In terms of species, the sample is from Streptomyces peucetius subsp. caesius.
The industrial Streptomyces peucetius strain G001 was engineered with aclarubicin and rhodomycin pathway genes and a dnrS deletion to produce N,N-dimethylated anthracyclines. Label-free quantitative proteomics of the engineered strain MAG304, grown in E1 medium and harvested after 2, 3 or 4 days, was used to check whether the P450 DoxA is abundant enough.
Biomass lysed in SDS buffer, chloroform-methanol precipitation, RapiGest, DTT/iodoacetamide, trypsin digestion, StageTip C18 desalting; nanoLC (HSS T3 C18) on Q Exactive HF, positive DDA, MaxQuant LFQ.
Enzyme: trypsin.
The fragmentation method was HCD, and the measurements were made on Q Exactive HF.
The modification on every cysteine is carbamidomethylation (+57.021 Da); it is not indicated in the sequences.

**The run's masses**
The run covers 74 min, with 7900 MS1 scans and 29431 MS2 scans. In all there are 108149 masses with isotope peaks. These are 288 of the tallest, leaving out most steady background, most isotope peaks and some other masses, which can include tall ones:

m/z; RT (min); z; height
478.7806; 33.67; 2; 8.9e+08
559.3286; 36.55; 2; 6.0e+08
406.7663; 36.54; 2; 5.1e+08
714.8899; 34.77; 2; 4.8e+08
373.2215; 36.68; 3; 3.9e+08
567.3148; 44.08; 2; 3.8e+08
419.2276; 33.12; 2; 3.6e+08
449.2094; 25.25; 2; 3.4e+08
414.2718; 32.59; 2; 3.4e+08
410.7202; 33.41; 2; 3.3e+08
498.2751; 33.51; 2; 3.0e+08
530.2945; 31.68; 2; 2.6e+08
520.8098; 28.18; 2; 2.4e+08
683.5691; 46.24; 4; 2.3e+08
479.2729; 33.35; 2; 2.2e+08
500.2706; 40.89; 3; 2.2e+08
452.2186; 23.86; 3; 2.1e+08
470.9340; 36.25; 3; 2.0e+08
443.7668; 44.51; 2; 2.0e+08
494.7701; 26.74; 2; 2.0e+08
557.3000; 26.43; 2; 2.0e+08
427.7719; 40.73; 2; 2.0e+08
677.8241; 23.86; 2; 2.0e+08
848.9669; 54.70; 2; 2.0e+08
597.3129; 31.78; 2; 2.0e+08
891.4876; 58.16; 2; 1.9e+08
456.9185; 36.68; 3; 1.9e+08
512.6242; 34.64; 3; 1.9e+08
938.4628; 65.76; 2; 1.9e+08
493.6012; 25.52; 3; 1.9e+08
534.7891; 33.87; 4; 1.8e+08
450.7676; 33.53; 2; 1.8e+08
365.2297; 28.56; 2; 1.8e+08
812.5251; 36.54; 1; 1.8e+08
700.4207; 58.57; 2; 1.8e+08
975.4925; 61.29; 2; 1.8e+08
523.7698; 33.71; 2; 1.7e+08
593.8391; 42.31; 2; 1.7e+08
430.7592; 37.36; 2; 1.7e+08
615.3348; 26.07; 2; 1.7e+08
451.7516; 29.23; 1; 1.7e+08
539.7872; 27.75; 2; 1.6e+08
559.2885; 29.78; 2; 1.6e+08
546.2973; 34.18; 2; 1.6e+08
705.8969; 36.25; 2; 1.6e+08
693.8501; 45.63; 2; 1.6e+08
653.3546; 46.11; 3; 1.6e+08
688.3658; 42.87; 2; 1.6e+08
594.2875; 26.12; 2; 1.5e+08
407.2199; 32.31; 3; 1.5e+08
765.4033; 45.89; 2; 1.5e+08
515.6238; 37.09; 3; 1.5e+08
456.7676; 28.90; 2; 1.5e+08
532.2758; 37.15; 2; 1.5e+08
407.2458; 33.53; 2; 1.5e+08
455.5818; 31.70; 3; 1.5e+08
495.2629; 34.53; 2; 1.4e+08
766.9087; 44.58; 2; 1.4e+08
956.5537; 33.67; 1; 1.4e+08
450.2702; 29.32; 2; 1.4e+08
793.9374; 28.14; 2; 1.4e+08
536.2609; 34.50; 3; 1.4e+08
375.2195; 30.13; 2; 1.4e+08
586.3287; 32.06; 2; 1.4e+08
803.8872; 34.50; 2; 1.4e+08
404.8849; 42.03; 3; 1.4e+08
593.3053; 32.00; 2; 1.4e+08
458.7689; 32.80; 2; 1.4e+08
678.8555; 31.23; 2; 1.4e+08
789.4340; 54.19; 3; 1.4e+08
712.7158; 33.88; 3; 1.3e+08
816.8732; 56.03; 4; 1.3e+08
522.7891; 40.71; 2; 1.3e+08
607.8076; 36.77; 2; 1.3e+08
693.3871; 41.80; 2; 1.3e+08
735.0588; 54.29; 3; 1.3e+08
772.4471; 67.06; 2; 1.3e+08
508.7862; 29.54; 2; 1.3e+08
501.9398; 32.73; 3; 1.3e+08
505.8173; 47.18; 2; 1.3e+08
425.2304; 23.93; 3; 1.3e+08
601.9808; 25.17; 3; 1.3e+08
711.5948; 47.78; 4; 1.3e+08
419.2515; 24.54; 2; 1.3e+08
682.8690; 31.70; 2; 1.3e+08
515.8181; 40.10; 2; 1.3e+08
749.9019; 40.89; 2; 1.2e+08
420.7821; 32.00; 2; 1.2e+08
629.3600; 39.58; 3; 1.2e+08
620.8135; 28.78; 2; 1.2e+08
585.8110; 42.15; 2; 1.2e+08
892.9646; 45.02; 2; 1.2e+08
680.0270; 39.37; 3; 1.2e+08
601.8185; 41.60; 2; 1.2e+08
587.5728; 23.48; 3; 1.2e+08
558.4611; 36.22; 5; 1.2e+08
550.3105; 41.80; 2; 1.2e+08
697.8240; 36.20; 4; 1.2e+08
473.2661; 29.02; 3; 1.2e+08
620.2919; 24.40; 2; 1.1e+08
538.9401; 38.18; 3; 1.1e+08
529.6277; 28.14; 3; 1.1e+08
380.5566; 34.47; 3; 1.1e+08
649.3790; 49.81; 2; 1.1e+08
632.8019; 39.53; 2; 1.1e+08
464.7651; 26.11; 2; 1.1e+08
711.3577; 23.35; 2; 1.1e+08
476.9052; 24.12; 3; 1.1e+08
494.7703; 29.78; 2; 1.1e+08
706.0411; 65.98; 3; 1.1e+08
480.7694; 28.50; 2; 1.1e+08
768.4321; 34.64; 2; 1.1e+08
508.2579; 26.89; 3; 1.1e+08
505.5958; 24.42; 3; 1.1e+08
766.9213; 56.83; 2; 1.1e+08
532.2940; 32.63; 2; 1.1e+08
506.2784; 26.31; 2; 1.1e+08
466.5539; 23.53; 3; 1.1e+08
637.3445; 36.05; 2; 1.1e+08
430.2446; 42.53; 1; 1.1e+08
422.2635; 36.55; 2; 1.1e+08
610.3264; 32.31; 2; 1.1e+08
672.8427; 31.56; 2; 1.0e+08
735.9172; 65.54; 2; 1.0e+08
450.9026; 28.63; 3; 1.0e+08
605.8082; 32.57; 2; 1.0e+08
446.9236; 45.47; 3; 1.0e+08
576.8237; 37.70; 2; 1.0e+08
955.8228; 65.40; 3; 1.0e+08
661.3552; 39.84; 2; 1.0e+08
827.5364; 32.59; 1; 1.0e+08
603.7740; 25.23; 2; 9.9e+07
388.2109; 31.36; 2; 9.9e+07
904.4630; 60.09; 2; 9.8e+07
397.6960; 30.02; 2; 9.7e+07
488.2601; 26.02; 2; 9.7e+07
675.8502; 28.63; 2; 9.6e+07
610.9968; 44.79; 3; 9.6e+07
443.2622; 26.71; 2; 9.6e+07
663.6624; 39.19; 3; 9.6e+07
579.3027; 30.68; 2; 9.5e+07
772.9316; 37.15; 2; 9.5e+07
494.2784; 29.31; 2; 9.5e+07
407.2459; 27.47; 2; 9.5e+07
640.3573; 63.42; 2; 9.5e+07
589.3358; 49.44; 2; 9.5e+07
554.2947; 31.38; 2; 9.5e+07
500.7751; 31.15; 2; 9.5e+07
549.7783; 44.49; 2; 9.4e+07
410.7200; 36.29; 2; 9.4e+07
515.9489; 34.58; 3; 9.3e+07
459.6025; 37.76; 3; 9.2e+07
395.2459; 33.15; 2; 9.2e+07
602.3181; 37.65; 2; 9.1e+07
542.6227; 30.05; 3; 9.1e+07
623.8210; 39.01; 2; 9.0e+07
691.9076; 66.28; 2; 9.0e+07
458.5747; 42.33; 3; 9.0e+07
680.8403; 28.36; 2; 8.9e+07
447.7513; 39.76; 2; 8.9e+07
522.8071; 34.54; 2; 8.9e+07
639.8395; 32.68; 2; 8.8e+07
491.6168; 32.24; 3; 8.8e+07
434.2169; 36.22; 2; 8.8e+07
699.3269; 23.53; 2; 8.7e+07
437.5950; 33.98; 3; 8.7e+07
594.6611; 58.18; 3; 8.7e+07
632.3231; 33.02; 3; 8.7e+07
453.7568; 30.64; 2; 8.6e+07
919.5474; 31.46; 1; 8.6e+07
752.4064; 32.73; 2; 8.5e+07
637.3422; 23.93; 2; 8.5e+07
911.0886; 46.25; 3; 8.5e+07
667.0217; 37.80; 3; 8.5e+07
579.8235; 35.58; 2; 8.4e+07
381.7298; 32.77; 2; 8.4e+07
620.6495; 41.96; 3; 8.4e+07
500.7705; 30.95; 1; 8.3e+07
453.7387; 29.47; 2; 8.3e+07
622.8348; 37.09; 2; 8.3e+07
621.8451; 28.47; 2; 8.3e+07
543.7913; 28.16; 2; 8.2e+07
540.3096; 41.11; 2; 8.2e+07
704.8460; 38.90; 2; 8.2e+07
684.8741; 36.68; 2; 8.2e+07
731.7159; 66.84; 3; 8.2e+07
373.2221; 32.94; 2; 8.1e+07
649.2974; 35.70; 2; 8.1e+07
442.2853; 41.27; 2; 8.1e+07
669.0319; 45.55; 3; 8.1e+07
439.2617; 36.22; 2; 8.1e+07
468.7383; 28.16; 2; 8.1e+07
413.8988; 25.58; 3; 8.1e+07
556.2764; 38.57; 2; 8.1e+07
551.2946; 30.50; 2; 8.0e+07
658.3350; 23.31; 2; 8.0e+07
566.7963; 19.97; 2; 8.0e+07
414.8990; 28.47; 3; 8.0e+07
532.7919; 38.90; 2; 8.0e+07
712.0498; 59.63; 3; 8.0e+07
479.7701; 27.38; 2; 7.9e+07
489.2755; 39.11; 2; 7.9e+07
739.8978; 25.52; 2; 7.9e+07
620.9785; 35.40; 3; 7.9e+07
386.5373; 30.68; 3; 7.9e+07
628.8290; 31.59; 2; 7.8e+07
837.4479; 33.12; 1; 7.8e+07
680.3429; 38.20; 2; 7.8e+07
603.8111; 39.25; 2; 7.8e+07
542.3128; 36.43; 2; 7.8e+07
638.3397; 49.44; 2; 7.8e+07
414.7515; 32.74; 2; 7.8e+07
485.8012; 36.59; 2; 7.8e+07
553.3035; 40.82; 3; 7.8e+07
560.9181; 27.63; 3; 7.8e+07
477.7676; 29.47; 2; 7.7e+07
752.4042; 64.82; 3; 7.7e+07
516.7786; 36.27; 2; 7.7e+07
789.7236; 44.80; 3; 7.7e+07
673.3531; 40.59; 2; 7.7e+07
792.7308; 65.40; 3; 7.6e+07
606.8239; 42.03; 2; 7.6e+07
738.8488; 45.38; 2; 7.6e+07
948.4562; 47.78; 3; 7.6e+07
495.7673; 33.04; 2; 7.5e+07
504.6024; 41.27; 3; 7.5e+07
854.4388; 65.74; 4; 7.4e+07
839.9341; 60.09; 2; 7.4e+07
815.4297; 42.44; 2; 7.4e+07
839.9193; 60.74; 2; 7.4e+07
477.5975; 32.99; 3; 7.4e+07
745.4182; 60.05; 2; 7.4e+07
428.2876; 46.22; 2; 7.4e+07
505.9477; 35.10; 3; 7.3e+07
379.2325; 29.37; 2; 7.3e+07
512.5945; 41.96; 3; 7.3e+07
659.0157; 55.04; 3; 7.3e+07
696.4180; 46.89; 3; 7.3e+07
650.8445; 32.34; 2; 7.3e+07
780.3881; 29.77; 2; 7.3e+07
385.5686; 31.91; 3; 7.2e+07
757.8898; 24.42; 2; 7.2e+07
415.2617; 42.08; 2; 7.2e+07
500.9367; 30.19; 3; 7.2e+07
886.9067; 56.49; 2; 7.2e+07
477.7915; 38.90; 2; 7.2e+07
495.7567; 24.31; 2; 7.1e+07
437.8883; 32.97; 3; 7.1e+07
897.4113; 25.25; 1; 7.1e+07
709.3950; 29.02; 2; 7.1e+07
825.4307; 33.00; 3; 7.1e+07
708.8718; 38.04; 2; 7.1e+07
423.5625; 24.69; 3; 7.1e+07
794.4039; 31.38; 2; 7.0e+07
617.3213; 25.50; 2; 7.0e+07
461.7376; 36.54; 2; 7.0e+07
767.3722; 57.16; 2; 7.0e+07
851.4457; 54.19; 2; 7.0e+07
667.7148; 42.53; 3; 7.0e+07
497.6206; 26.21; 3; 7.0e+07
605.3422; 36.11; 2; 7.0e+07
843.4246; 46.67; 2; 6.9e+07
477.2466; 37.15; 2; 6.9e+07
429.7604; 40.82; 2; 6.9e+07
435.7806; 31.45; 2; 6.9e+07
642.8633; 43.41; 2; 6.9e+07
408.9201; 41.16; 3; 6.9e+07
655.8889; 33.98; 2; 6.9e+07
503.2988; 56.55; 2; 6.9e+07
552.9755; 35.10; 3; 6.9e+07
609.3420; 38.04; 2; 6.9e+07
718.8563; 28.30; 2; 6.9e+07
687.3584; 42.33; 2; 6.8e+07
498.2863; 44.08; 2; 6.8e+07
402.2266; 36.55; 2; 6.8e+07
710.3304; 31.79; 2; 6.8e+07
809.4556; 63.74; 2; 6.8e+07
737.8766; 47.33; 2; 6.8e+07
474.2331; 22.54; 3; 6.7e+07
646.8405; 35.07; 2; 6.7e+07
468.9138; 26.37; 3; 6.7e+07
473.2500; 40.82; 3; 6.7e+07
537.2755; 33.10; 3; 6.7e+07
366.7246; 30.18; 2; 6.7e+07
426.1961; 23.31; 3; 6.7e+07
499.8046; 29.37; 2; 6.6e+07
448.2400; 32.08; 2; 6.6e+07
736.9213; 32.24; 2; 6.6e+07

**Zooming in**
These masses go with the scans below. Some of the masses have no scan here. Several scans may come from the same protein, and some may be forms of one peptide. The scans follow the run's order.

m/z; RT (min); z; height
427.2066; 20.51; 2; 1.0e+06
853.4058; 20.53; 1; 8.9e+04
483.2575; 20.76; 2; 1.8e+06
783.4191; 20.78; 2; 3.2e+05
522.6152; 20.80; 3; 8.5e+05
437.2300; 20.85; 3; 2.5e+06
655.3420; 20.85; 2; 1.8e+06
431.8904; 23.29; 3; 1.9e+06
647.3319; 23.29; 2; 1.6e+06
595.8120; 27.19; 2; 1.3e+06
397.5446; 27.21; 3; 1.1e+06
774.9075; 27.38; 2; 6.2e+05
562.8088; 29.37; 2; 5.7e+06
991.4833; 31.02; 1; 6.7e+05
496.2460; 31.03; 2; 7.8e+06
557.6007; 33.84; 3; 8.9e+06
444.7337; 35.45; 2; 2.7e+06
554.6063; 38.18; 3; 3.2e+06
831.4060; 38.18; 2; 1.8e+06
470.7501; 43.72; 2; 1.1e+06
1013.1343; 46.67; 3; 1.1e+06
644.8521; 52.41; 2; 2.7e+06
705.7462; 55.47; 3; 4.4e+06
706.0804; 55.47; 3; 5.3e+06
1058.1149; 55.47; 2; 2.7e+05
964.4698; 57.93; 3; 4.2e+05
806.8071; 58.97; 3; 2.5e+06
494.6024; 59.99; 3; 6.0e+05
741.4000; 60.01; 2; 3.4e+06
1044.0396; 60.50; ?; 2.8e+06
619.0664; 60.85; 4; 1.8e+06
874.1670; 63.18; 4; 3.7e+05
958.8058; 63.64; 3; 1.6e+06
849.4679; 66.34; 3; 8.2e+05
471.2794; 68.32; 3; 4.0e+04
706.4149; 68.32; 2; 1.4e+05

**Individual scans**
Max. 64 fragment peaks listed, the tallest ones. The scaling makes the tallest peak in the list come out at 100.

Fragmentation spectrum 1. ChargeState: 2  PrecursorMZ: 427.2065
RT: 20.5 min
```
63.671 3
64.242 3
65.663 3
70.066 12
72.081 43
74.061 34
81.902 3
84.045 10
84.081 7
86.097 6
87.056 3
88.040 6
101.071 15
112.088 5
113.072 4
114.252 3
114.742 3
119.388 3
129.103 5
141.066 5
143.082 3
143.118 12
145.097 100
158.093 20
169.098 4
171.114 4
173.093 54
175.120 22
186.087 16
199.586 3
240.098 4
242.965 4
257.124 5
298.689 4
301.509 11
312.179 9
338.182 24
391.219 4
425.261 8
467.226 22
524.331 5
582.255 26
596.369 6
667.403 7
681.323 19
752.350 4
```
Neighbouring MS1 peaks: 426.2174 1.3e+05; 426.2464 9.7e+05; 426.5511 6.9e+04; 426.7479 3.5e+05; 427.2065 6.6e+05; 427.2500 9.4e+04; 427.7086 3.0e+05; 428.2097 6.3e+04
Fragment ions: 175.120 is y1, 338.182 is y2, 467.226 is y3, 582.255 is y4, 681.323 is y5, 752.350 is y6, 173.093 is b2, 158.093 is y1-NH3, 74.061 is a1, 145.097 is a2, 143.118 is int(AV-CO), 171.114 is int(AV), 72.081 is V immonium, 84.045 is E-H2O immonium, 88.040 is D immonium, 112.088 is R-NH3 immonium
Candidate sequences:
1) TAVDEYR, 99%
Source protein: DNA gyrase subunit A (gyrA, A0ABY6I8N7)

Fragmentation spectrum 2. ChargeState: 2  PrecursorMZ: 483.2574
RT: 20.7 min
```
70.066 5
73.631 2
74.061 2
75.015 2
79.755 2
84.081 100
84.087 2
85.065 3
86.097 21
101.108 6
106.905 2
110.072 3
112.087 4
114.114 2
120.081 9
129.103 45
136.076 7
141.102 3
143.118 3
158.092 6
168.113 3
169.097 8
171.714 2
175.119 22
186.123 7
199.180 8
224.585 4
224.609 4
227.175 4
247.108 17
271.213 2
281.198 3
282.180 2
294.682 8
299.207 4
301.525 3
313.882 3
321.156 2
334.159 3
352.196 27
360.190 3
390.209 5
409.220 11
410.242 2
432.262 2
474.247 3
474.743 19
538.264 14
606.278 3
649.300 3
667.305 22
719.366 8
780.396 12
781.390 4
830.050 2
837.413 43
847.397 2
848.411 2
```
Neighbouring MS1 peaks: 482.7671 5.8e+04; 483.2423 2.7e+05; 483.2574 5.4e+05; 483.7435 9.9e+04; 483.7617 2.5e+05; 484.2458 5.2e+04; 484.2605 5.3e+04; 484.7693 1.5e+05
Fragment ions: 175.119 is y1, 409.220 is y3, 538.264 is y4, 667.305 is y5, 334.159 is y5++, 780.396 is y6, 837.413 is y7, 186.123 is b2, 299.207 is b3, 158.092 is y1-NH3, 321.156 is y2-NH3, 649.300 is y5-H2O, 168.113 is b2-H2O, 169.097 is b2-NH3, 281.198 is b3-H2O, 282.180 is b3-NH3, 410.242 is b4-H2O, 101.108 is a1, 271.213 is a3, 474.247 is parent-H2O++, 474.743 is parent-NH3++, 84.081 is K-NH3 immonium, 86.097 is L/I immonium, 112.087 is R-NH3 immonium, 136.076 is Y immonium
Candidate sequences:
1) KGIEEAYR, 99%
Source protein: DNA gyrase subunit A (gyrA, A0ABY6I8N7)

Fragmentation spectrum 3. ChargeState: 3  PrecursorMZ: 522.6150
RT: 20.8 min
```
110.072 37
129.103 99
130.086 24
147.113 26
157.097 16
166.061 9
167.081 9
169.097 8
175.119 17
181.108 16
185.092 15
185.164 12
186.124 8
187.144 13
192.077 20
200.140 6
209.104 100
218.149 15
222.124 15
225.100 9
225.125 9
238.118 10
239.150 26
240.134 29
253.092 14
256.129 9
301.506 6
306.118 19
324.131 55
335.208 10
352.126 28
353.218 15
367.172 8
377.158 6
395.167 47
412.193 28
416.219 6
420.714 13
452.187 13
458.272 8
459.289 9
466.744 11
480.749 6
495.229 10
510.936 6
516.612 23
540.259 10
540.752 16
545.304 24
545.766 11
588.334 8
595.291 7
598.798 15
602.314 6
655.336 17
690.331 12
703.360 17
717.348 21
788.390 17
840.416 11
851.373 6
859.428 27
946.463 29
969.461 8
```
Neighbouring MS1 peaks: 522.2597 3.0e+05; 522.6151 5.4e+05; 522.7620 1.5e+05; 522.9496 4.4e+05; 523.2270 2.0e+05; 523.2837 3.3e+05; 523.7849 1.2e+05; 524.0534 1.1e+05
Fragment ions: 147.113 is y1, 218.149 is y2, 459.289 is y4, 588.334 is y5, 703.360 is y6, 840.416 is y7, 420.714 is y7++, 969.461 is y8, 598.798 is y10++, 655.336 is y11++, 129.103 is y1-H2O, 130.086 is y1-NH3, 200.140 is y2-H2O, 540.259 is y9-H2O++, 540.752 is y9-NH3++, 239.150 is b2-H2O, 240.134 is b2-NH3, 353.218 is b3-NH3, 480.749 is b8-H2O++, 545.766 is b9-NH3++, 516.612 is parent-H2O+++, 377.158 is int(QEH-H2O), 395.167 is int(QEH), 110.072 is H immonium
Candidate sequences:
1) QKIVQEHDELQAK, 99%
Source protein: DNA gyrase subunit A (gyrA, A0ABY6I8N7)

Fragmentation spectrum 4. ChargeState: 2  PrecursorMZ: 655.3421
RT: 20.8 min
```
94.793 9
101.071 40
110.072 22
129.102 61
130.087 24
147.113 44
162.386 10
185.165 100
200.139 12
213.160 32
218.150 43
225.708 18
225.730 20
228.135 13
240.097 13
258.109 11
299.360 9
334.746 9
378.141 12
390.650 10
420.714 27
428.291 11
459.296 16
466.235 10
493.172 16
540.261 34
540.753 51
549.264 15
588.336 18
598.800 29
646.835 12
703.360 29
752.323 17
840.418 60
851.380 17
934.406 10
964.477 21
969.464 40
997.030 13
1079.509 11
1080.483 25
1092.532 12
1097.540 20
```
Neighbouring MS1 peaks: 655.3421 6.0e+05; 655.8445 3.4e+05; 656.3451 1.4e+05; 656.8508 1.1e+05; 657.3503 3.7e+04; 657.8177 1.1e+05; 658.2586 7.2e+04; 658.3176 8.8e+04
Against scan 3, this peptide measures about 256.15 Da lighter. The peaks in common include scan 3's y2, y4, y5, y6, y7, y7++, y8 and y10++.
Fragment ions: 147.113 is y1, 218.150 is y2, 459.296 is y4, 588.336 is y5, 703.360 is y6, 840.418 is y7, 420.714 is y7++, 969.464 is y8, 549.264 is y9++, 598.800 is y10++, 213.160 is b2, 851.380 is b7, 964.477 is b8, 1092.532 is b9, 129.102 is y1-H2O, 130.087 is y1-NH3, 200.139 is y2-H2O, 1079.509 is y9-H2O, 1080.483 is y9-NH3, 540.261 is y9-H2O++, 540.753 is y9-NH3++, 185.165 is a2, 646.835 is parent-NH3++, 228.135 is int(VQ), 240.097 is int(QE-H2O), 258.109 is int(QE), 101.071 is Q immonium, 110.072 is H immonium
Candidate sequences:
1) IVQEHDELQAK, 99%
Source protein: DNA gyrase subunit A (gyrA, A0ABY6I8N7)

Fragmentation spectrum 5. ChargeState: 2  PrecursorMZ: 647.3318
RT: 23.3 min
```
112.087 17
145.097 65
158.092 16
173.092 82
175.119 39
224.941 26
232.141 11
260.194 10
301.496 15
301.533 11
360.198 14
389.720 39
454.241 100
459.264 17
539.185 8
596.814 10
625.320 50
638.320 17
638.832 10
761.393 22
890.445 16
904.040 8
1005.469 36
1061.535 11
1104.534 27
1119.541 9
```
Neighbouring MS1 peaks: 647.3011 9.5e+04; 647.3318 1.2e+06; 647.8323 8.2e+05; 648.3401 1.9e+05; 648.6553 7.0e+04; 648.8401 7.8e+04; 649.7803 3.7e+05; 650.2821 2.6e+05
Fragment ions: 175.119 is y1, 232.141 is y2, 360.198 is y3, 459.264 is y4, 389.720 is y6++, 454.241 is y7++, 596.814 is y10++, 173.092 is b2, 1119.541 is b10, 158.092 is y1-NH3, 890.445 is y7-NH3, 1005.469 is y8-NH3, 145.097 is a2, 638.320 is parent-H2O++, 112.087 is R-NH3 immonium
Candidate sequences:
1) TAVDEYRVQGR, 99%
Source protein: DNA gyrase subunit A (gyrA, A0ABY6I8N7)

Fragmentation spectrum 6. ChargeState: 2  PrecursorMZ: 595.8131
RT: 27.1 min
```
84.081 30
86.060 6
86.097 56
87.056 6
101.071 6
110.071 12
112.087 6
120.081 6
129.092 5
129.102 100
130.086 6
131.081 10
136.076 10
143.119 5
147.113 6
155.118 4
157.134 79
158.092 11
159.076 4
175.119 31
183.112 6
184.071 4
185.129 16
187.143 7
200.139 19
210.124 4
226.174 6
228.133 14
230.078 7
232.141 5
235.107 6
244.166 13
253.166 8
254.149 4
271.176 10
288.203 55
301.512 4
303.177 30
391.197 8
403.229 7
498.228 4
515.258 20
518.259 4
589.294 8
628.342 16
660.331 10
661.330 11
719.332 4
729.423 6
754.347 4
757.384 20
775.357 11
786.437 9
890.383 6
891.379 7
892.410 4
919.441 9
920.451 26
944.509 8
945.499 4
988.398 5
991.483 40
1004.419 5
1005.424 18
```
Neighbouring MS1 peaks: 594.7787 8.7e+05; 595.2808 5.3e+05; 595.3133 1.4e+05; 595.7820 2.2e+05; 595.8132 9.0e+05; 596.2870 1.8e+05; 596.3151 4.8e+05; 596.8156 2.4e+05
Fragment ions: 175.119 is y1, 232.141 is y2, 303.177 is y3, 515.258 is y5, 628.342 is y6, 757.384 is y7, 920.451 is y8, 991.483 is y9, 200.139 is b2, 271.176 is b3, 158.092 is y1-NH3, 498.228 is y5-NH3, 183.112 is b2-NH3, 253.166 is b3-H2O, 254.149 is b3-NH3, 84.081 is K-NH3 immonium, 86.097 is L/I immonium, 112.087 is R-NH3 immonium, 136.076 is Y immonium
Candidate sequences:
1) AKAYELPDAGR, 99%
Source protein: DNA gyrase subunit A (gyrA, A0ABY6I8N7)

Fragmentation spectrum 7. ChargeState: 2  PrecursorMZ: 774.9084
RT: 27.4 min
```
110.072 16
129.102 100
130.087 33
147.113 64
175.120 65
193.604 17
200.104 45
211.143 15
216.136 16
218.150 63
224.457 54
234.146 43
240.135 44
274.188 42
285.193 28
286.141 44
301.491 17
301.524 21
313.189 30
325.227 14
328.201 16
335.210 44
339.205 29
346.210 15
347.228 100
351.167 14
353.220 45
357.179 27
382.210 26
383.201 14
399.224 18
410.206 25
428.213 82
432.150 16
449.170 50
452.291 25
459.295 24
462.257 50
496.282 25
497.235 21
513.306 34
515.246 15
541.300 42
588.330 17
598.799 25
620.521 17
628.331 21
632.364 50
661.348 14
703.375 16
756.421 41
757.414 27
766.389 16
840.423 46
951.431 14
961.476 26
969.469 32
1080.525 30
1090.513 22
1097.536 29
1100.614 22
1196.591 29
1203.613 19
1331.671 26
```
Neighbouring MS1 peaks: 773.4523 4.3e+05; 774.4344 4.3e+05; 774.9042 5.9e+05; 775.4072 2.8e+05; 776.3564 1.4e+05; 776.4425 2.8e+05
Against scan 3, the neutral mass is about 17.02 Da lighter. Recurring here: scan 3's y1, y2, y4, y5, y6, y7, y8 and y10++.
Fragment ions: 147.113 is y1, 218.150 is y2, 346.210 is y3, 459.295 is y4, 588.330 is y5, 703.375 is y6, 840.423 is y7, 969.469 is y8, 1097.536 is y9, 1196.591 is y10, 598.799 is y10++, 240.135 is b2, 353.220 is b3, 452.291 is b4, 961.476 is b8, 1090.513 is b9, 1203.613 is b10, 1331.671 is b11, 129.102 is y1-H2O, 130.087 is y1-NH3, 328.201 is y3-H2O, 335.210 is b3-H2O, 325.227 is a3, 766.389 is parent-NH3++, 313.189 is int(LQA), 357.179 is int(VQE), 110.072 is H immonium
Candidate sequences:
1) (-17.03)-QKIVQEHDELQAK, 99%
Source protein: DNA gyrase subunit A (gyrA, A0ABY6I8N7)

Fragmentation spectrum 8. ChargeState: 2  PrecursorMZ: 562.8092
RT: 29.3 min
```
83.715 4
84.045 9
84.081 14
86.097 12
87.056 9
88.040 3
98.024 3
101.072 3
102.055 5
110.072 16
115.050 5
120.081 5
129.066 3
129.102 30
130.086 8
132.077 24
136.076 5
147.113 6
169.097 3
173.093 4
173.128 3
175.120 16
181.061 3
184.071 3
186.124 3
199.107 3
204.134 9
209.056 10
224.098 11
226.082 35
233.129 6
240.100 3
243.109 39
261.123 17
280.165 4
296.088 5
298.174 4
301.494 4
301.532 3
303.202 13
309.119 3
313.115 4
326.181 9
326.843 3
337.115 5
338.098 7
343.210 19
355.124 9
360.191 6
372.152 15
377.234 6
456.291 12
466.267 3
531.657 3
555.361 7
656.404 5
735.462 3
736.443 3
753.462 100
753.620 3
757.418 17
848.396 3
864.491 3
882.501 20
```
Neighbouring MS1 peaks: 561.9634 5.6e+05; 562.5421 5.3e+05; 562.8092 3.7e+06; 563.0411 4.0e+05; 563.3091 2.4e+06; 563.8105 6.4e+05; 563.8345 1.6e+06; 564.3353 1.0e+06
Fragment ions: 175.120 is y1, 343.210 is y3, 456.291 is y4, 555.361 is y5, 656.404 is y6, 753.462 is y7, 377.234 is y7++, 882.501 is y8, 243.109 is b2, 372.152 is b3, 326.181 is y3-NH3, 735.462 is y7-H2O, 736.443 is y7-NH3, 864.491 is y8-H2O, 226.082 is b2-NH3, 355.124 is b3-NH3, 87.056 is a1, 169.097 is int(PA), 199.107 is int(PT), 280.165 is int(PTV-H2O), 298.174 is int(PTV), 84.045 is E-H2O immonium, 86.097 is L/I immonium, 101.072 is Q immonium, 102.055 is E immonium
Candidate sequences:
1) NQEPTVLPAR, 99%
Source protein: DNA gyrase subunit A (gyrA, A0ABY6I8N7)

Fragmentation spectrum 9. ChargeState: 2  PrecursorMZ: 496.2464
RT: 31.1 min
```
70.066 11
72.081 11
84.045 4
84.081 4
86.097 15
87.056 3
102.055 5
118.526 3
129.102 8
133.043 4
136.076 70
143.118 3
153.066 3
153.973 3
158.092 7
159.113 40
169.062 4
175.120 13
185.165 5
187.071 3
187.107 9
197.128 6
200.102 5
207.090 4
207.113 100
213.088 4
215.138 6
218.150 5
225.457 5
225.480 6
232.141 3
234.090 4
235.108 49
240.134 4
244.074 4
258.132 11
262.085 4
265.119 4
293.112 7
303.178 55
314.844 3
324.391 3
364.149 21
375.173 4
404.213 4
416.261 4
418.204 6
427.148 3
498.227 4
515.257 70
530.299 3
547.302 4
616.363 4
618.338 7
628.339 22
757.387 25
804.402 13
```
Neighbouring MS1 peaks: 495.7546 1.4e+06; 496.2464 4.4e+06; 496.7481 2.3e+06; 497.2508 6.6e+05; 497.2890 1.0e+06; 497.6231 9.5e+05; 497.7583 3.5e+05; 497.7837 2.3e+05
Relative to scan 6, this peptide measures about 199.13 Da lighter. Shared peaks include scan 6's y1, y2, y3, y5, y6 and y7.
Fragment ions: 175.120 is y1, 232.141 is y2, 303.178 is y3, 418.204 is y4, 515.257 is y5, 258.132 is y5++, 628.339 is y6, 757.387 is y7, 235.108 is b2, 364.149 is b3, 158.092 is y1-NH3, 498.227 is y5-NH3, 207.113 is a2, 187.071 is int(DA), 213.088 is int(PD), 265.119 is int(YE-CO), 293.112 is int(YE), 70.066 is P immonium, 84.045 is E-H2O immonium, 86.097 is L/I immonium, 102.055 is E immonium, 136.076 is Y immonium
Candidate sequences:
1) AYELPDAGR, 99%
Source protein: DNA gyrase subunit A (gyrA, A0ABY6I8N7)
Further peaks fit a co-eluting peptide: SVGEAMAIGR, 2+, precursor 495.76. Ions: 187.107 is b2, 416.261 is y4, 547.302 is y5, 618.338 is y6, 804.402 is y8

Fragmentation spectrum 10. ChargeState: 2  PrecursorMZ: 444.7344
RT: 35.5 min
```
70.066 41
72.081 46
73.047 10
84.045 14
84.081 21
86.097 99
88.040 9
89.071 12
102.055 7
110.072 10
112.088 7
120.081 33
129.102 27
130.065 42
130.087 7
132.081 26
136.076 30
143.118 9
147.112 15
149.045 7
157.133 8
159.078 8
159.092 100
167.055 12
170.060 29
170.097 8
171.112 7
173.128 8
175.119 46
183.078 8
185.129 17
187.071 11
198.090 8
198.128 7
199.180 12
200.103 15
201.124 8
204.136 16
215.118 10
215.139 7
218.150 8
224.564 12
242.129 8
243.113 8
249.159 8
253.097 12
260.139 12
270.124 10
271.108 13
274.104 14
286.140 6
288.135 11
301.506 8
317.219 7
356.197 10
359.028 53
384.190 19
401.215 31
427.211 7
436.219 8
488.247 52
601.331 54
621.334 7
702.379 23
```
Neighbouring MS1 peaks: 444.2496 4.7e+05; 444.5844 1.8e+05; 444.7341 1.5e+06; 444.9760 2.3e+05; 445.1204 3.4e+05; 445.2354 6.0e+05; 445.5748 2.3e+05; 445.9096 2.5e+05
Fragment ions: 175.119 is y1, 601.331 is y5, 702.379 is y6, 288.135 is b2, 401.215 is b3, 488.247 is b4, 384.190 is y3-NH3, 270.124 is b2-H2O, 260.139 is a2, 436.219 is parent-NH3++, 173.128 is int(LS-CO), 201.124 is int(LS), 215.139 is int(TL), 70.066 is P immonium, 84.045 is E-H2O immonium, 86.097 is L/I immonium, 102.055 is E immonium, 112.088 is R-NH3 immonium, 159.092 is W immonium
Candidate sequences:
1) WTLSPER, 99%

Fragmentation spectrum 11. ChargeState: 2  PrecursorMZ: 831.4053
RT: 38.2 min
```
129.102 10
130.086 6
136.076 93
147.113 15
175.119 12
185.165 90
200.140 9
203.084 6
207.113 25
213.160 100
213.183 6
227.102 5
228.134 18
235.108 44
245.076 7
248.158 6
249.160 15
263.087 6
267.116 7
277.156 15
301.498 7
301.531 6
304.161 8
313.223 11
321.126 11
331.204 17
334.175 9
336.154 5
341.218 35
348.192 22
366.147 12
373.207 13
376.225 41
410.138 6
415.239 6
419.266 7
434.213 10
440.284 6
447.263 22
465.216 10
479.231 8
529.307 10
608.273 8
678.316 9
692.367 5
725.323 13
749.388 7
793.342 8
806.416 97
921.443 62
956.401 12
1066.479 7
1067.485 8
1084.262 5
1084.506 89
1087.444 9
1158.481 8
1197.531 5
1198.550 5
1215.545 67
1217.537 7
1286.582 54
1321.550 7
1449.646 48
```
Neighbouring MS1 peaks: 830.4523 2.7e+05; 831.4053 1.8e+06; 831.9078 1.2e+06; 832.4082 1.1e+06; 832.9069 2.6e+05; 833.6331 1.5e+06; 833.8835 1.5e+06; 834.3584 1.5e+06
Fragment ions: 147.113 is y1, 373.207 is y3, 529.307 is y4, 692.367 is y5, 749.388 is y6, 806.416 is y7, 921.443 is y8, 1084.506 is y9, 1215.545 is y10, 608.273 is y10++, 1286.582 is y11, 1449.646 is y12, 725.323 is y12++, 213.160 is b2, 376.225 is b3, 447.263 is b4, 129.102 is y1-H2O, 130.086 is y1-NH3, 1067.485 is y9-NH3, 1197.531 is y10-H2O, 185.165 is a2, 419.266 is a4, 203.084 is int(AM), 207.113 is int(YA-CO), 227.102 is int(PE), 235.108 is int(YA), 249.160 is int(LY-CO), 277.156 is int(LY), 348.192 is int(LYA), 366.147 is int(YAM), 410.138 is int(MYD), 434.213 is int(GGYR), 479.231 is int(LYAM), 136.076 is Y immonium
Candidate sequences:
1) VLYAMYDGGYRPEK, 99%
Source protein: DNA gyrase subunit A (gyrA, A0ABY6I8N7)

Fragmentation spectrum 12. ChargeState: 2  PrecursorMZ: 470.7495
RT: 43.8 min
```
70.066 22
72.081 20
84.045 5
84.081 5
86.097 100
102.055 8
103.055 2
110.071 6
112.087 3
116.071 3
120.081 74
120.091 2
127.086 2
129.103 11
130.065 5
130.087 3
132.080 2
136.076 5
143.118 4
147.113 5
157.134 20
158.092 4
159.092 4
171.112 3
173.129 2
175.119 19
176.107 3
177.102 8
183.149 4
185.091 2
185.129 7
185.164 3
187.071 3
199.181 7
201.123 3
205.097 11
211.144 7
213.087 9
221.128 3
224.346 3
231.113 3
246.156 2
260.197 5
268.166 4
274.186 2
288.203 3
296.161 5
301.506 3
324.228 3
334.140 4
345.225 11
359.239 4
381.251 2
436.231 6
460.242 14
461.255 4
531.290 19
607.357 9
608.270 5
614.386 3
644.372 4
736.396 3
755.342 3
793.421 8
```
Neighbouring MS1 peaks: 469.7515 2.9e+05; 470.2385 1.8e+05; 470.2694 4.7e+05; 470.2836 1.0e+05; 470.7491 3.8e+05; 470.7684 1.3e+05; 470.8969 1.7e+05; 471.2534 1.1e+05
Fragment ions: 175.119 is y1, 288.203 is y2, 359.239 is y3, 607.357 is y5, 736.396 is y6, 793.421 is y7, 205.097 is b2, 334.140 is b3, 158.092 is y1-NH3, 177.102 is a2, 157.134 is int(AL-CO), 185.129 is int(AL), 187.071 is int(GE), 84.045 is E-H2O immonium, 86.097 is L/I immonium, 102.055 is E immonium, 112.087 is R-NH3 immonium, 120.081 is F immonium
Candidate sequences:
1) FGEFTALR, 99%

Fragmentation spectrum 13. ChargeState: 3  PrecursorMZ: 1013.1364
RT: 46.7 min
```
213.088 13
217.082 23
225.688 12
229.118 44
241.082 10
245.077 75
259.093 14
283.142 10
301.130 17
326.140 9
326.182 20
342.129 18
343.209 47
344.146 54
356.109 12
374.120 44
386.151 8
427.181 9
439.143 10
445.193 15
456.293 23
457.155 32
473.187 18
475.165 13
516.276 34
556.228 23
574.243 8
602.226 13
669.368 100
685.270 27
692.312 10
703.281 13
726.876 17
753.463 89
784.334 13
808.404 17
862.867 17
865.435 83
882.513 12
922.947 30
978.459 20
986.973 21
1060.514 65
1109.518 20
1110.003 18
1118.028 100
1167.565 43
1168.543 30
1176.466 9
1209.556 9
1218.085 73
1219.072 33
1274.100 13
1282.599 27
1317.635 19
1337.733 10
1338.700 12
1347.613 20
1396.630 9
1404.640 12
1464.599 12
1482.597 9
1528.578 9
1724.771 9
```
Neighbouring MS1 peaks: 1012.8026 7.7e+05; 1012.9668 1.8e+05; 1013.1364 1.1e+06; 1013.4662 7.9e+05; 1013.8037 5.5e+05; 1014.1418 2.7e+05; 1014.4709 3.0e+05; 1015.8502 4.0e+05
Fragment ions: 343.209 is y3, 456.293 is y4, 753.463 is y7, 882.513 is y8, 1337.733 is y12, 669.368 is y12++, 726.876 is y13++, 808.404 is y14++, 865.435 is y15++, 922.947 is y16++, 986.973 is y17++, 1060.514 is y18++, 1118.028 is y19++, 1167.565 is y20++, 1218.085 is y21++, 1282.599 is y22++, 1404.640 is y24++, 229.118 is b2, 344.146 is b3, 473.187 is b4, 602.226 is b5, 703.281 is b6, 1347.613 is b23++, 326.182 is y3-NH3, 978.459 is y17-NH3++, 1109.518 is y19-NH3++, 1209.556 is y21-NH3++, 1274.100 is y22-NH3++, 326.140 is b3-H2O, 685.270 is b6-H2O, 784.334 is b7-H2O, 445.193 is a4, 217.082 is int(DE-CO), 241.082 is int(EE-H2O), 245.077 is int(DE), 259.093 is int(EE), 356.109 is int(DEE-H2O), 374.120 is int(DEE), 475.165 is int(DEET)
Candidate sequences:
1) DIDEETVDFQDNYDGRNQEPTVLPAR picked at isotope +1, 99%
Source protein: DNA gyrase subunit A (gyrA, A0ABY6I8N7)

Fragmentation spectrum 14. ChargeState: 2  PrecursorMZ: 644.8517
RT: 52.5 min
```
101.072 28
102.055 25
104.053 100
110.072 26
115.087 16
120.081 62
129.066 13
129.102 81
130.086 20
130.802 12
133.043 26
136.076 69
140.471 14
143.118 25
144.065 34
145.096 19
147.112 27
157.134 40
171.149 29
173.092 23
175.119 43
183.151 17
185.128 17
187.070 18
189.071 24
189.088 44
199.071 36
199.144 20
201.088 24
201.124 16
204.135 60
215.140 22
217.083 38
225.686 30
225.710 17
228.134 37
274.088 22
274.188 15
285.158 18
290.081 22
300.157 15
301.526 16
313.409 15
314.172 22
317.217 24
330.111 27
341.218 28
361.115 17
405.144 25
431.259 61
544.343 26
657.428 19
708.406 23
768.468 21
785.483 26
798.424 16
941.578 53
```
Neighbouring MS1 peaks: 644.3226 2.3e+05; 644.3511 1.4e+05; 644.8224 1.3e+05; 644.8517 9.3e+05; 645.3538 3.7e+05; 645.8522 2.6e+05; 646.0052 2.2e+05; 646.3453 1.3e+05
Fragment ions: 147.112 is y1, 204.135 is y2, 317.217 is y3, 431.259 is y4, 544.343 is y5, 657.428 is y6, 785.483 is y7, 941.578 is y9, 217.083 is b2, 405.144 is b4, 129.102 is y1-H2O, 130.086 is y1-NH3, 768.468 is y7-NH3, 199.071 is b2-H2O, 330.111 is b3-H2O, 189.088 is a2, 341.218 is int(VQL), 101.072 is Q immonium, 104.053 is M immonium
Candidate sequences:
1) DTMGVQLINLGK, 99%
Source protein: DNA gyrase subunit A (gyrA, A0ABY6I8N7)

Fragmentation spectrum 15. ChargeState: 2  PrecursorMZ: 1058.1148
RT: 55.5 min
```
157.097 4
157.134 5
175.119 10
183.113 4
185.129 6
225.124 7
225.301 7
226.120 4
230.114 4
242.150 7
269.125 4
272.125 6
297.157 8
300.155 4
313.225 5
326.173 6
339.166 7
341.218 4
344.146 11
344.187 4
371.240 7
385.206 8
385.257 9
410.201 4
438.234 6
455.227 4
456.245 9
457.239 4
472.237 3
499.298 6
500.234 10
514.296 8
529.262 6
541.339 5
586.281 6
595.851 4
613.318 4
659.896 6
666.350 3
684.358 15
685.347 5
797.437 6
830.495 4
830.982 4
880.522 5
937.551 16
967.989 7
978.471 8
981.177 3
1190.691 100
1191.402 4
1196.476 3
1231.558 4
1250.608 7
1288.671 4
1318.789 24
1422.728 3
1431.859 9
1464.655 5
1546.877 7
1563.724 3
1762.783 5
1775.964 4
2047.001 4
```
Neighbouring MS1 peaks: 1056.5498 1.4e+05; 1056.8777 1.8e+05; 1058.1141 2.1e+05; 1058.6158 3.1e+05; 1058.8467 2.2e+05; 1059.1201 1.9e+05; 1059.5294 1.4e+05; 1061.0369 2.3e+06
Fragment ions: 175.119 is y1, 385.257 is y3, 514.296 is y4, 880.522 is y8, 937.551 is y9, 1190.691 is y12, 595.851 is y12++, 1318.789 is y13, 659.896 is y13++, 1431.859 is y14, 1546.877 is y15, 830.495 is y16++, 185.129 is b2, 242.150 is b3, 341.218 is b4, 456.245 is b5, 684.358 is b7, 797.437 is b8, 438.234 is b5-H2O, 666.350 is b7-H2O, 157.134 is a2, 313.225 is a4, 157.097 is int(GV), 272.125 is int(GVD), 300.155 is int(VAE), 344.146 is int(DLD), 385.206 is int(IGVD)
Candidate sequences:
1) AIGVDLDIKPGVGPVVAEPIR, 99%

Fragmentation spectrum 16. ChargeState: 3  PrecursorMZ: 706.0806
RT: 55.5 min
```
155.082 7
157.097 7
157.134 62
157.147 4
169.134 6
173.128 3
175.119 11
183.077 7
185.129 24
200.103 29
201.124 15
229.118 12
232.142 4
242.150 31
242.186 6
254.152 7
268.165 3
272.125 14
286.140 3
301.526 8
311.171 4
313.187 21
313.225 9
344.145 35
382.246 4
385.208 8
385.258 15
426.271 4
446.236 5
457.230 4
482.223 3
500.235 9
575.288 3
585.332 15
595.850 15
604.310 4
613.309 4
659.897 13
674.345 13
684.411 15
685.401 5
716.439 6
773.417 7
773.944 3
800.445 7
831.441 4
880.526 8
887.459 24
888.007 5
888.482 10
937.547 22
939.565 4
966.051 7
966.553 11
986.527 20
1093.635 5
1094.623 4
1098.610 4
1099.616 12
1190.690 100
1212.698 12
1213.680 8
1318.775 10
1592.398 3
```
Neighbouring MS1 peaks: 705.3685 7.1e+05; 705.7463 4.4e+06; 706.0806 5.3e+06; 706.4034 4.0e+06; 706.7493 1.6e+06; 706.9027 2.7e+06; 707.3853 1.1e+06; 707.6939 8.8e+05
Fragment ions: 175.119 is y1, 385.258 is y3, 585.332 is y5, 684.411 is y6, 880.526 is y8, 937.547 is y9, 1093.635 is y11, 1190.690 is y12, 595.850 is y12++, 1318.775 is y13, 659.897 is y13++, 716.439 is y14++, 773.944 is y15++, 888.007 is y17++, 966.051 is y19++, 185.129 is b2, 242.150 is b3, 157.134 is a2, 155.082 is int(PG), 157.097 is int(GV), 201.124 is int(DL-CO), 229.118 is int(DL), 242.186 is int(IK), 254.152 is int(PGV), 272.125 is int(GVD), 311.171 is int(PGVG), 344.145 is int(DLD), 382.246 is int(KPGV), 385.208 is int(IGVD), 457.230 is int(DLDI), 966.553 is y19++ 13C
Candidate sequences:
1) AIGVDLDIKPGVGPVVAEPIR picked at isotope +1, 99%

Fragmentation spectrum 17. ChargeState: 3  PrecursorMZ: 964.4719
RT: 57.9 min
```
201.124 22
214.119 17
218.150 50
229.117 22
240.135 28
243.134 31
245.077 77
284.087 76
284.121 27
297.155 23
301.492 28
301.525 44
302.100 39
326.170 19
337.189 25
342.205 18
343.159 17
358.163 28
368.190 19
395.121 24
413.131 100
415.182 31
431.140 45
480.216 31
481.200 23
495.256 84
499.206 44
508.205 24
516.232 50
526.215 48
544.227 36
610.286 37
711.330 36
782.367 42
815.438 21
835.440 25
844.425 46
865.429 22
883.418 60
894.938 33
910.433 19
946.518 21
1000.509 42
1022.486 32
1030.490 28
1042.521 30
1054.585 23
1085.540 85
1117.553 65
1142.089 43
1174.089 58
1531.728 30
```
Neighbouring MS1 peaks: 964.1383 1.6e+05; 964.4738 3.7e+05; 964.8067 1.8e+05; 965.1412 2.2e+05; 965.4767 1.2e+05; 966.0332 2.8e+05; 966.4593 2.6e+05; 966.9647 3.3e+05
Fragment ions: 218.150 is y2, 495.256 is y5, 610.286 is y6, 711.330 is y7, 782.367 is y8, 883.418 is y9, 1030.490 is y10, 1531.728 is y15, 844.425 is y16++, 1000.509 is y19++, 1117.553 is y21++, 1174.089 is y22++, 302.100 is b3, 431.140 is b4, 544.227 is b5, 201.124 is y2-NH3, 1142.089 is y22-CH4SO++, 284.087 is b3-H2O, 413.131 is b4-H2O, 526.215 is b5-H2O, 516.232 is a5, 214.119 is int(NV), 243.134 is int(EL), 245.077 is int(DE), 358.163 is int(DEL), 415.182 is int(GDEL)
Candidate sequences:
1) EGDELLSM(+15.99)NVVRPGTFVFTATDGGYAK picked at isotope +1, 99%
Source protein: DNA gyrase subunit A (gyrA, A0ABY6I8N7)

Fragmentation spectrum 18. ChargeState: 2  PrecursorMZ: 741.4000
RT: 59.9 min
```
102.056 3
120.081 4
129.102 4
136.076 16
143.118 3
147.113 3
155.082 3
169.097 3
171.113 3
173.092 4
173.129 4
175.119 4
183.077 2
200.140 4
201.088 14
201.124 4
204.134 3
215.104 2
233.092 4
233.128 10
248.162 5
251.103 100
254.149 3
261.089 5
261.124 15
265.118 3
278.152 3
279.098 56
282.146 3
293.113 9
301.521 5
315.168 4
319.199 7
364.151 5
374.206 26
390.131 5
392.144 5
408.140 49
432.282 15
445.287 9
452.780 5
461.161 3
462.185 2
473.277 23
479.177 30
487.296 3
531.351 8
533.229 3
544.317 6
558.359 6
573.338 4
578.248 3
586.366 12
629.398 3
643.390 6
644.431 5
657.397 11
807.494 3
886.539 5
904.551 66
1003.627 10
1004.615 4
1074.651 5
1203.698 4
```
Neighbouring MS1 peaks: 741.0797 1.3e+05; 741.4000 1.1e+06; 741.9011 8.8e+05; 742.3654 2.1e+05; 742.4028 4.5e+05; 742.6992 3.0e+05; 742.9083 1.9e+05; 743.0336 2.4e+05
Fragment ions: 147.113 is y1, 248.162 is y2, 319.199 is y3, 432.282 is y4, 531.351 is y5, 644.431 is y6, 807.494 is y7, 904.551 is y8, 452.780 is y8++, 1003.627 is y9, 1074.651 is y10, 1203.698 is y11, 279.098 is b2, 408.140 is b3, 479.177 is b4, 578.248 is b5, 129.102 is y1-H2O, 886.539 is y8-H2O, 261.089 is b2-H2O, 390.131 is b3-H2O, 251.103 is a2, 143.118 is int(AV-CO), 155.082 is int(AT-H2O), 171.113 is int(AV), 173.092 is int(AT), 183.077 is int(EA-H2O), 201.088 is int(EA), 233.128 is int(PY-CO), 261.124 is int(PY), 265.118 is int(YE-CO), 293.113 is int(YE), 364.151 is int(YEA), 374.206 is int(PYL), 473.277 is int(VPYL), 657.397 is int(PYLVLA), 102.056 is E immonium, 136.076 is Y immonium
Candidate sequences:
1) DYEAVPYLVLATK, 99%
Source protein: DNA gyrase subunit A (gyrA, A0ABY6I8N7)

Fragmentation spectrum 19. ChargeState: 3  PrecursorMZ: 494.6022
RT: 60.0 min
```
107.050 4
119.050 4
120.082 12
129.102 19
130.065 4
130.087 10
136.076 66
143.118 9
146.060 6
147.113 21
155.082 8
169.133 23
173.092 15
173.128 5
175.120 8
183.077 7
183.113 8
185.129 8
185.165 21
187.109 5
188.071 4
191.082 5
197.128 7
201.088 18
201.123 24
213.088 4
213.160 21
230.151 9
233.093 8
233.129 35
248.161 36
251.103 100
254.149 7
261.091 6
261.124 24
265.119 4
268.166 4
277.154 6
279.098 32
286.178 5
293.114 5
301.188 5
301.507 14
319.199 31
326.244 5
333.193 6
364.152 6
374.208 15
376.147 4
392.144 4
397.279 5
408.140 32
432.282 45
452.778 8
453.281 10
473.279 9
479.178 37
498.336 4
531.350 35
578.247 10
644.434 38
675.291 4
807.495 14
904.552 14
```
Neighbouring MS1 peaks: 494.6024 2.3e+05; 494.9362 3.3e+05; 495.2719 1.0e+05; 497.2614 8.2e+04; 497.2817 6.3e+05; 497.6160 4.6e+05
The same neutral mass as scan 18, at another charge and at about the same time. Recurring here: scan 18's y2, y3, y4, y5, y6, y7, y8 and y8++.
Fragment ions: 147.113 is y1, 248.161 is y2, 319.199 is y3, 432.282 is y4, 531.350 is y5, 644.434 is y6, 807.495 is y7, 904.552 is y8, 452.778 is y8++, 279.098 is b2, 408.140 is b3, 479.178 is b4, 578.247 is b5, 129.102 is y1-H2O, 130.087 is y1-NH3, 230.151 is y2-H2O, 301.188 is y3-H2O, 251.103 is a2, 155.082 is int(AT-H2O), 169.133 is int(VP-CO), 173.092 is int(AT), 183.077 is int(EA-H2O), 185.129 is int(LA), 185.165 is int(LV-CO), 197.128 is int(VP), 201.088 is int(EA), 213.160 is int(LV), 233.129 is int(PY-CO), 261.124 is int(PY), 265.119 is int(YE-CO), 268.166 is int(AVP), 277.154 is int(YL), 286.178 is int(LAT), 293.114 is int(YE), 326.244 is int(LVL), 364.152 is int(YEA), 374.208 is int(PYL), 397.279 is int(LVLA), 473.279 is int(VPYL), 136.076 is Y immonium
Candidate sequences:
1) DYEAVPYLVLATK, 99%
Source protein: DNA gyrase subunit A (gyrA, A0ABY6I8N7)

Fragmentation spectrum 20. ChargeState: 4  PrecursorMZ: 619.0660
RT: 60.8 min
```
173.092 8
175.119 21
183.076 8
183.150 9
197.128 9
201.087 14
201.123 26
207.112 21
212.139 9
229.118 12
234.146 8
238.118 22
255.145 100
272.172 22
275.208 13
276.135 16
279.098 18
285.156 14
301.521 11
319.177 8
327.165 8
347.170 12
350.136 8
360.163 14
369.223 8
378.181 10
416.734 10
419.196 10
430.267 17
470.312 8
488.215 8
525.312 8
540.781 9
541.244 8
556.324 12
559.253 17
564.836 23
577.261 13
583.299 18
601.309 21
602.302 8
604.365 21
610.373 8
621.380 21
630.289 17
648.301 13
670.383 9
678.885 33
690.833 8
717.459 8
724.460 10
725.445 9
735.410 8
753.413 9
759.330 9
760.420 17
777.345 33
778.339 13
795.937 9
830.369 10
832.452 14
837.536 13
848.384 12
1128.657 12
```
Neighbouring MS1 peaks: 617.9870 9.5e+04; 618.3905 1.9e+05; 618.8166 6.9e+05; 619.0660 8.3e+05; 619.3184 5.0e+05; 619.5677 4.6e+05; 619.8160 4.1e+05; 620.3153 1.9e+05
Fragment ions: 234.146 is y2, 430.267 is y4, 735.410 is y7, 832.452 is y8, 416.734 is y8++
Candidate sequences:
1) N(+0.98)HENVKDPLEGFLFPAAYPVSK, 30%
2) NHENVKDPLEGFLFPAAYPVSK picked at isotope +1, 15%
3) NHEN(+0.98)VKDPLEGFLFPAAYPVSK, 15%
4) something unlisted, 40%
Either deamidation, or the instrument picked a heavier isotope.

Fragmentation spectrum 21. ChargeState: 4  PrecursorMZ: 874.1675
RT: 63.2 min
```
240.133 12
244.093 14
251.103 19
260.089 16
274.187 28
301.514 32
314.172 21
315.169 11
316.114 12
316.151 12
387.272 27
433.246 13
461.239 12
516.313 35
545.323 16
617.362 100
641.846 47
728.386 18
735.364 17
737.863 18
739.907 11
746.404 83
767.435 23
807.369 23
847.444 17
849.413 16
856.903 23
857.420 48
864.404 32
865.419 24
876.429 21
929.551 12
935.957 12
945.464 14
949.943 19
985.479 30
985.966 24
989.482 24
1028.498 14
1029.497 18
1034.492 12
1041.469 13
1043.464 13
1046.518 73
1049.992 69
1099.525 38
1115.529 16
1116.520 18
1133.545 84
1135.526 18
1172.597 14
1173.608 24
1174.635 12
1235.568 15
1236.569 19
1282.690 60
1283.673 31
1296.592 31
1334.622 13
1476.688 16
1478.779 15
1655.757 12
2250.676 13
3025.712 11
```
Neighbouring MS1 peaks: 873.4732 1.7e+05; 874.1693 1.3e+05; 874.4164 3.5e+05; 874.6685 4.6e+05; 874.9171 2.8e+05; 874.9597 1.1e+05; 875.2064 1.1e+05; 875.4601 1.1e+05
Fragment ions: 274.187 is y2, 387.272 is y3, 516.313 is y4, 617.362 is y5, 746.404 is y6, 989.482 is y8, 1046.518 is y9, 1133.545 is y10, 1296.592 is y11, 316.151 is b3, 735.364 is b6, 864.404 is b7, 1476.688 is b13, 807.369 is b14++, 856.903 is b15++, 949.943 is b16++, 985.479 is b17++, 1049.992 is b18++, 1099.525 is b19++, 728.386 is y6-H2O, 1028.498 is y9-H2O, 1029.497 is y9-NH3, 1115.529 is y10-H2O, 1116.520 is y10-NH3, 1041.469 is b18-NH3++, 244.093 is int(DQ), 251.103 is int(YS), 260.089 is int(SGD)
Candidate sequences:
1) DLSQKYEPSEAVEHVWAEVYSGDQETELVR, 99%

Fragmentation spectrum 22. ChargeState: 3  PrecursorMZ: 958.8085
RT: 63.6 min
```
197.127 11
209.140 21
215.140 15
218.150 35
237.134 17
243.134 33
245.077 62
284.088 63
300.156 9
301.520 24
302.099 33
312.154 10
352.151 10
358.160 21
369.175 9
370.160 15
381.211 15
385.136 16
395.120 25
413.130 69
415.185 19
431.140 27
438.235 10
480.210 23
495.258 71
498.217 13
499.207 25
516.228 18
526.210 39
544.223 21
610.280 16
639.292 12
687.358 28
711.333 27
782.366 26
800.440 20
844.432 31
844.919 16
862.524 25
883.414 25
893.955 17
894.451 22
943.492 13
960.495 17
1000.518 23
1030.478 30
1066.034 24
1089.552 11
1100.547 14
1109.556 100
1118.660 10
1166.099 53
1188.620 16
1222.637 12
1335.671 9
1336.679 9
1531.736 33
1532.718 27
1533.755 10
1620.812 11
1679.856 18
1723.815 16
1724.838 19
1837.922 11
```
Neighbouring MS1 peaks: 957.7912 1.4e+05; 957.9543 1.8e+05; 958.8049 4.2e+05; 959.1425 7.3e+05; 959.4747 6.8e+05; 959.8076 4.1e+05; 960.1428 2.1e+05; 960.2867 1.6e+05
Fragment ions: 218.150 is y2, 381.211 is y3, 438.235 is y4, 495.258 is y5, 610.280 is y6, 711.333 is y7, 782.366 is y8, 883.414 is y9, 1030.478 is y10, 1531.736 is y15, 844.432 is y16++, 893.955 is y17++, 943.492 is y18++, 1000.518 is y19++, 1066.034 is y20++, 1109.556 is y21++, 1166.099 is y22++, 1222.637 is y23++, 302.099 is b3, 431.140 is b4, 544.223 is b5, 1100.547 is y21-H2O++, 1335.671 is y25-H2O++, 284.088 is b3-H2O, 413.130 is b4-H2O, 526.210 is b5-H2O, 639.292 is b6-H2O, 516.228 is a5, 215.140 is int(EL-CO), 243.134 is int(EL), 245.077 is int(DE), 358.160 is int(DEL), 415.185 is int(GDEL), 894.451 is y17++ 13C
Candidate sequences:
1) EGDELLSMNVVRPGTFVFTATDGGYAK, 99%
Source protein: DNA gyrase subunit A (gyrA, A0ABY6I8N7)

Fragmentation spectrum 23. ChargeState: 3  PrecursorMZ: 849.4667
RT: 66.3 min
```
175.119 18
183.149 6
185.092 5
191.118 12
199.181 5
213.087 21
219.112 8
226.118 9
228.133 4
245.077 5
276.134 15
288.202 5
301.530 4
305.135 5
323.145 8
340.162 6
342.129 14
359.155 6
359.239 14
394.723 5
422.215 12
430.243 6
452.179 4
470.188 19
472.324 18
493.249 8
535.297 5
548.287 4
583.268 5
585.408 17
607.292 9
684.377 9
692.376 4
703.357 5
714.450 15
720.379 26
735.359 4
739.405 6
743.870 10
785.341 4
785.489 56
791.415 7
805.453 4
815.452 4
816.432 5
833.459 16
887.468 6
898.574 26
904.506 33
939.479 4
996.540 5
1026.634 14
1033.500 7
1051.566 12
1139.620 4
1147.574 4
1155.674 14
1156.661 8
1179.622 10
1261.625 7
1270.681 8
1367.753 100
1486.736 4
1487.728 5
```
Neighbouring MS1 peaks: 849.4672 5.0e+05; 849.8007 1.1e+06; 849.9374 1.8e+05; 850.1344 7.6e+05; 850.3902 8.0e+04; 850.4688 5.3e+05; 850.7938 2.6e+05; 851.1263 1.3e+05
Fragment ions: 175.119 is y1, 288.202 is y2, 359.239 is y3, 472.324 is y4, 585.408 is y5, 714.450 is y6, 785.489 is y7, 898.574 is y8, 1026.634 is y9, 1155.674 is y10, 1270.681 is y11, 1367.753 is y12, 684.377 is y12++, 323.145 is b3, 422.215 is b4, 493.249 is b5, 607.292 is b6, 720.379 is b7, 833.459 is b8, 904.506 is b9, 1051.566 is b10, 1179.622 is b11, 739.405 is y13-H2O++, 305.135 is b3-H2O, 703.357 is b7-NH3, 815.452 is b8-H2O, 816.432 is b8-NH3, 887.468 is b9-NH3, 185.092 is int(PD-CO), 191.118 is int(AF-CO), 213.087 is int(PD), 219.112 is int(AF), 226.118 is int(QP), 228.133 is int(NL), 245.077 is int(DE), 276.134 is int(FQ), 342.129 is int(PDE), 470.188 is int(QPDE), 583.268 is int(PDEQI)
Candidate sequences:
1) GQHVANLLAFQPDEQIAEILAIR, 99%
Source protein: DNA gyrase subunit A (gyrA, A0ABY6I8N7)

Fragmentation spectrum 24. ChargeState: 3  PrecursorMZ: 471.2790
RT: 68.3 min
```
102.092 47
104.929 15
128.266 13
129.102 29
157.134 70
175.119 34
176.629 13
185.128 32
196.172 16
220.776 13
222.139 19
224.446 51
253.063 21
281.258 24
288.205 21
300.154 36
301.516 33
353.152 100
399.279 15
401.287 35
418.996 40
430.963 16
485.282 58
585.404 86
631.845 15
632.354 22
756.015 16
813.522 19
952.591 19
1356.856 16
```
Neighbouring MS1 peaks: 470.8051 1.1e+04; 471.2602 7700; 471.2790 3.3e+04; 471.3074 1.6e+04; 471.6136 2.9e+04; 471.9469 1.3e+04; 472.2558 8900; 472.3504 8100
Fragment ions: 175.119 is y1, 288.205 is y2, 401.287 is y3, 585.404 is y5, 813.522 is y7, 185.128 is b2, 300.154 is b3, 157.134 is a2
Candidate sequences:
1) ALDAIDEVIALIR, 99%
Source protein: DNA gyrase subunit A (gyrA, A0ABY6I8N7)

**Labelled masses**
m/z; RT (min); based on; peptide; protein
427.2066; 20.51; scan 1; TAVDEYR; gyrA
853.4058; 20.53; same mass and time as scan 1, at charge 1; TAVDEYR; gyrA
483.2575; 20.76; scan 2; KGIEEAYR; gyrA
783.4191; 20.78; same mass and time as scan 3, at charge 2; QKIVQEHDELQAK; gyrA
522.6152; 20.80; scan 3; QKIVQEHDELQAK; gyrA
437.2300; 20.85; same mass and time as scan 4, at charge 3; IVQEHDELQAK; gyrA
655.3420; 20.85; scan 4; IVQEHDELQAK; gyrA
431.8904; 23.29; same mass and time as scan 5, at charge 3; TAVDEYRVQGR; gyrA
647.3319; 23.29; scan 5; TAVDEYRVQGR; gyrA
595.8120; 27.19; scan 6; AKAYELPDAGR; gyrA
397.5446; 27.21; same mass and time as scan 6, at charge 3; AKAYELPDAGR; gyrA
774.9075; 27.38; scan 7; (-17.03)-QKIVQEHDELQAK; gyrA
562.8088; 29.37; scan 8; NQEPTVLPAR; gyrA
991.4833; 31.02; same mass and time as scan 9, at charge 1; AYELPDAGR; gyrA
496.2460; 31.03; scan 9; AYELPDAGR; gyrA
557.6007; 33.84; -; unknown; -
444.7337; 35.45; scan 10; WTLSPER; -
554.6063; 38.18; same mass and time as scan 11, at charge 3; VLYAMYDGGYRPEK; gyrA
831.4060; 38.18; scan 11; VLYAMYDGGYRPEK; gyrA
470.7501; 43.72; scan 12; FGEFTALR; -
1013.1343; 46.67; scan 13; DIDEETVDFQDNYDGRNQEPTVLPAR picked at isotope +1; gyrA
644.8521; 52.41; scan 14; DTMGVQLINLGK; gyrA
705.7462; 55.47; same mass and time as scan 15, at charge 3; AIGVDLDIKPGVGPVVAEPIR; -
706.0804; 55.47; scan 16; AIGVDLDIKPGVGPVVAEPIR picked at isotope +1; -
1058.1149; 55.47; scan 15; AIGVDLDIKPGVGPVVAEPIR; -
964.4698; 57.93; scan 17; EGDELLSM(+15.99)NVVRPGTFVFTATDGGYAK picked at isotope +1; gyrA
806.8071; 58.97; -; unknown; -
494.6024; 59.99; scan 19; DYEAVPYLVLATK; gyrA
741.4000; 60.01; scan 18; DYEAVPYLVLATK; gyrA
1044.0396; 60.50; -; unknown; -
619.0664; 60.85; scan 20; N(+0.98)HENVKDPLEGFLFPAAYPVSK (only a guess); -
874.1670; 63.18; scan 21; DLSQKYEPSEAVEHVWAEVYSGDQETELVR; -
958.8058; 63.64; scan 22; EGDELLSMNVVRPGTFVFTATDGGYAK; gyrA
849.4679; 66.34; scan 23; GQHVANLLAFQPDEQIAEILAIR; gyrA
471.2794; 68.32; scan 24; ALDAIDEVIALIR; gyrA
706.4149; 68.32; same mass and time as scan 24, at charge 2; ALDAIDEVIALIR; gyrA

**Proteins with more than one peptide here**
- Scans 1, 2, 3, 4, 5, 6, 7, 8, 9, 11, 13, 14, 17, 18, 19, 22, 23 and 24: 15 peptides of DNA gyrase subunit A (gyrA, A0ABY6I8N7). These scans cover residues 63-76, 152-177, 246-253, 404-416, 456-468, 586-596, 600-635, 719-745, 747-757 and 809-820 of its 867 residues.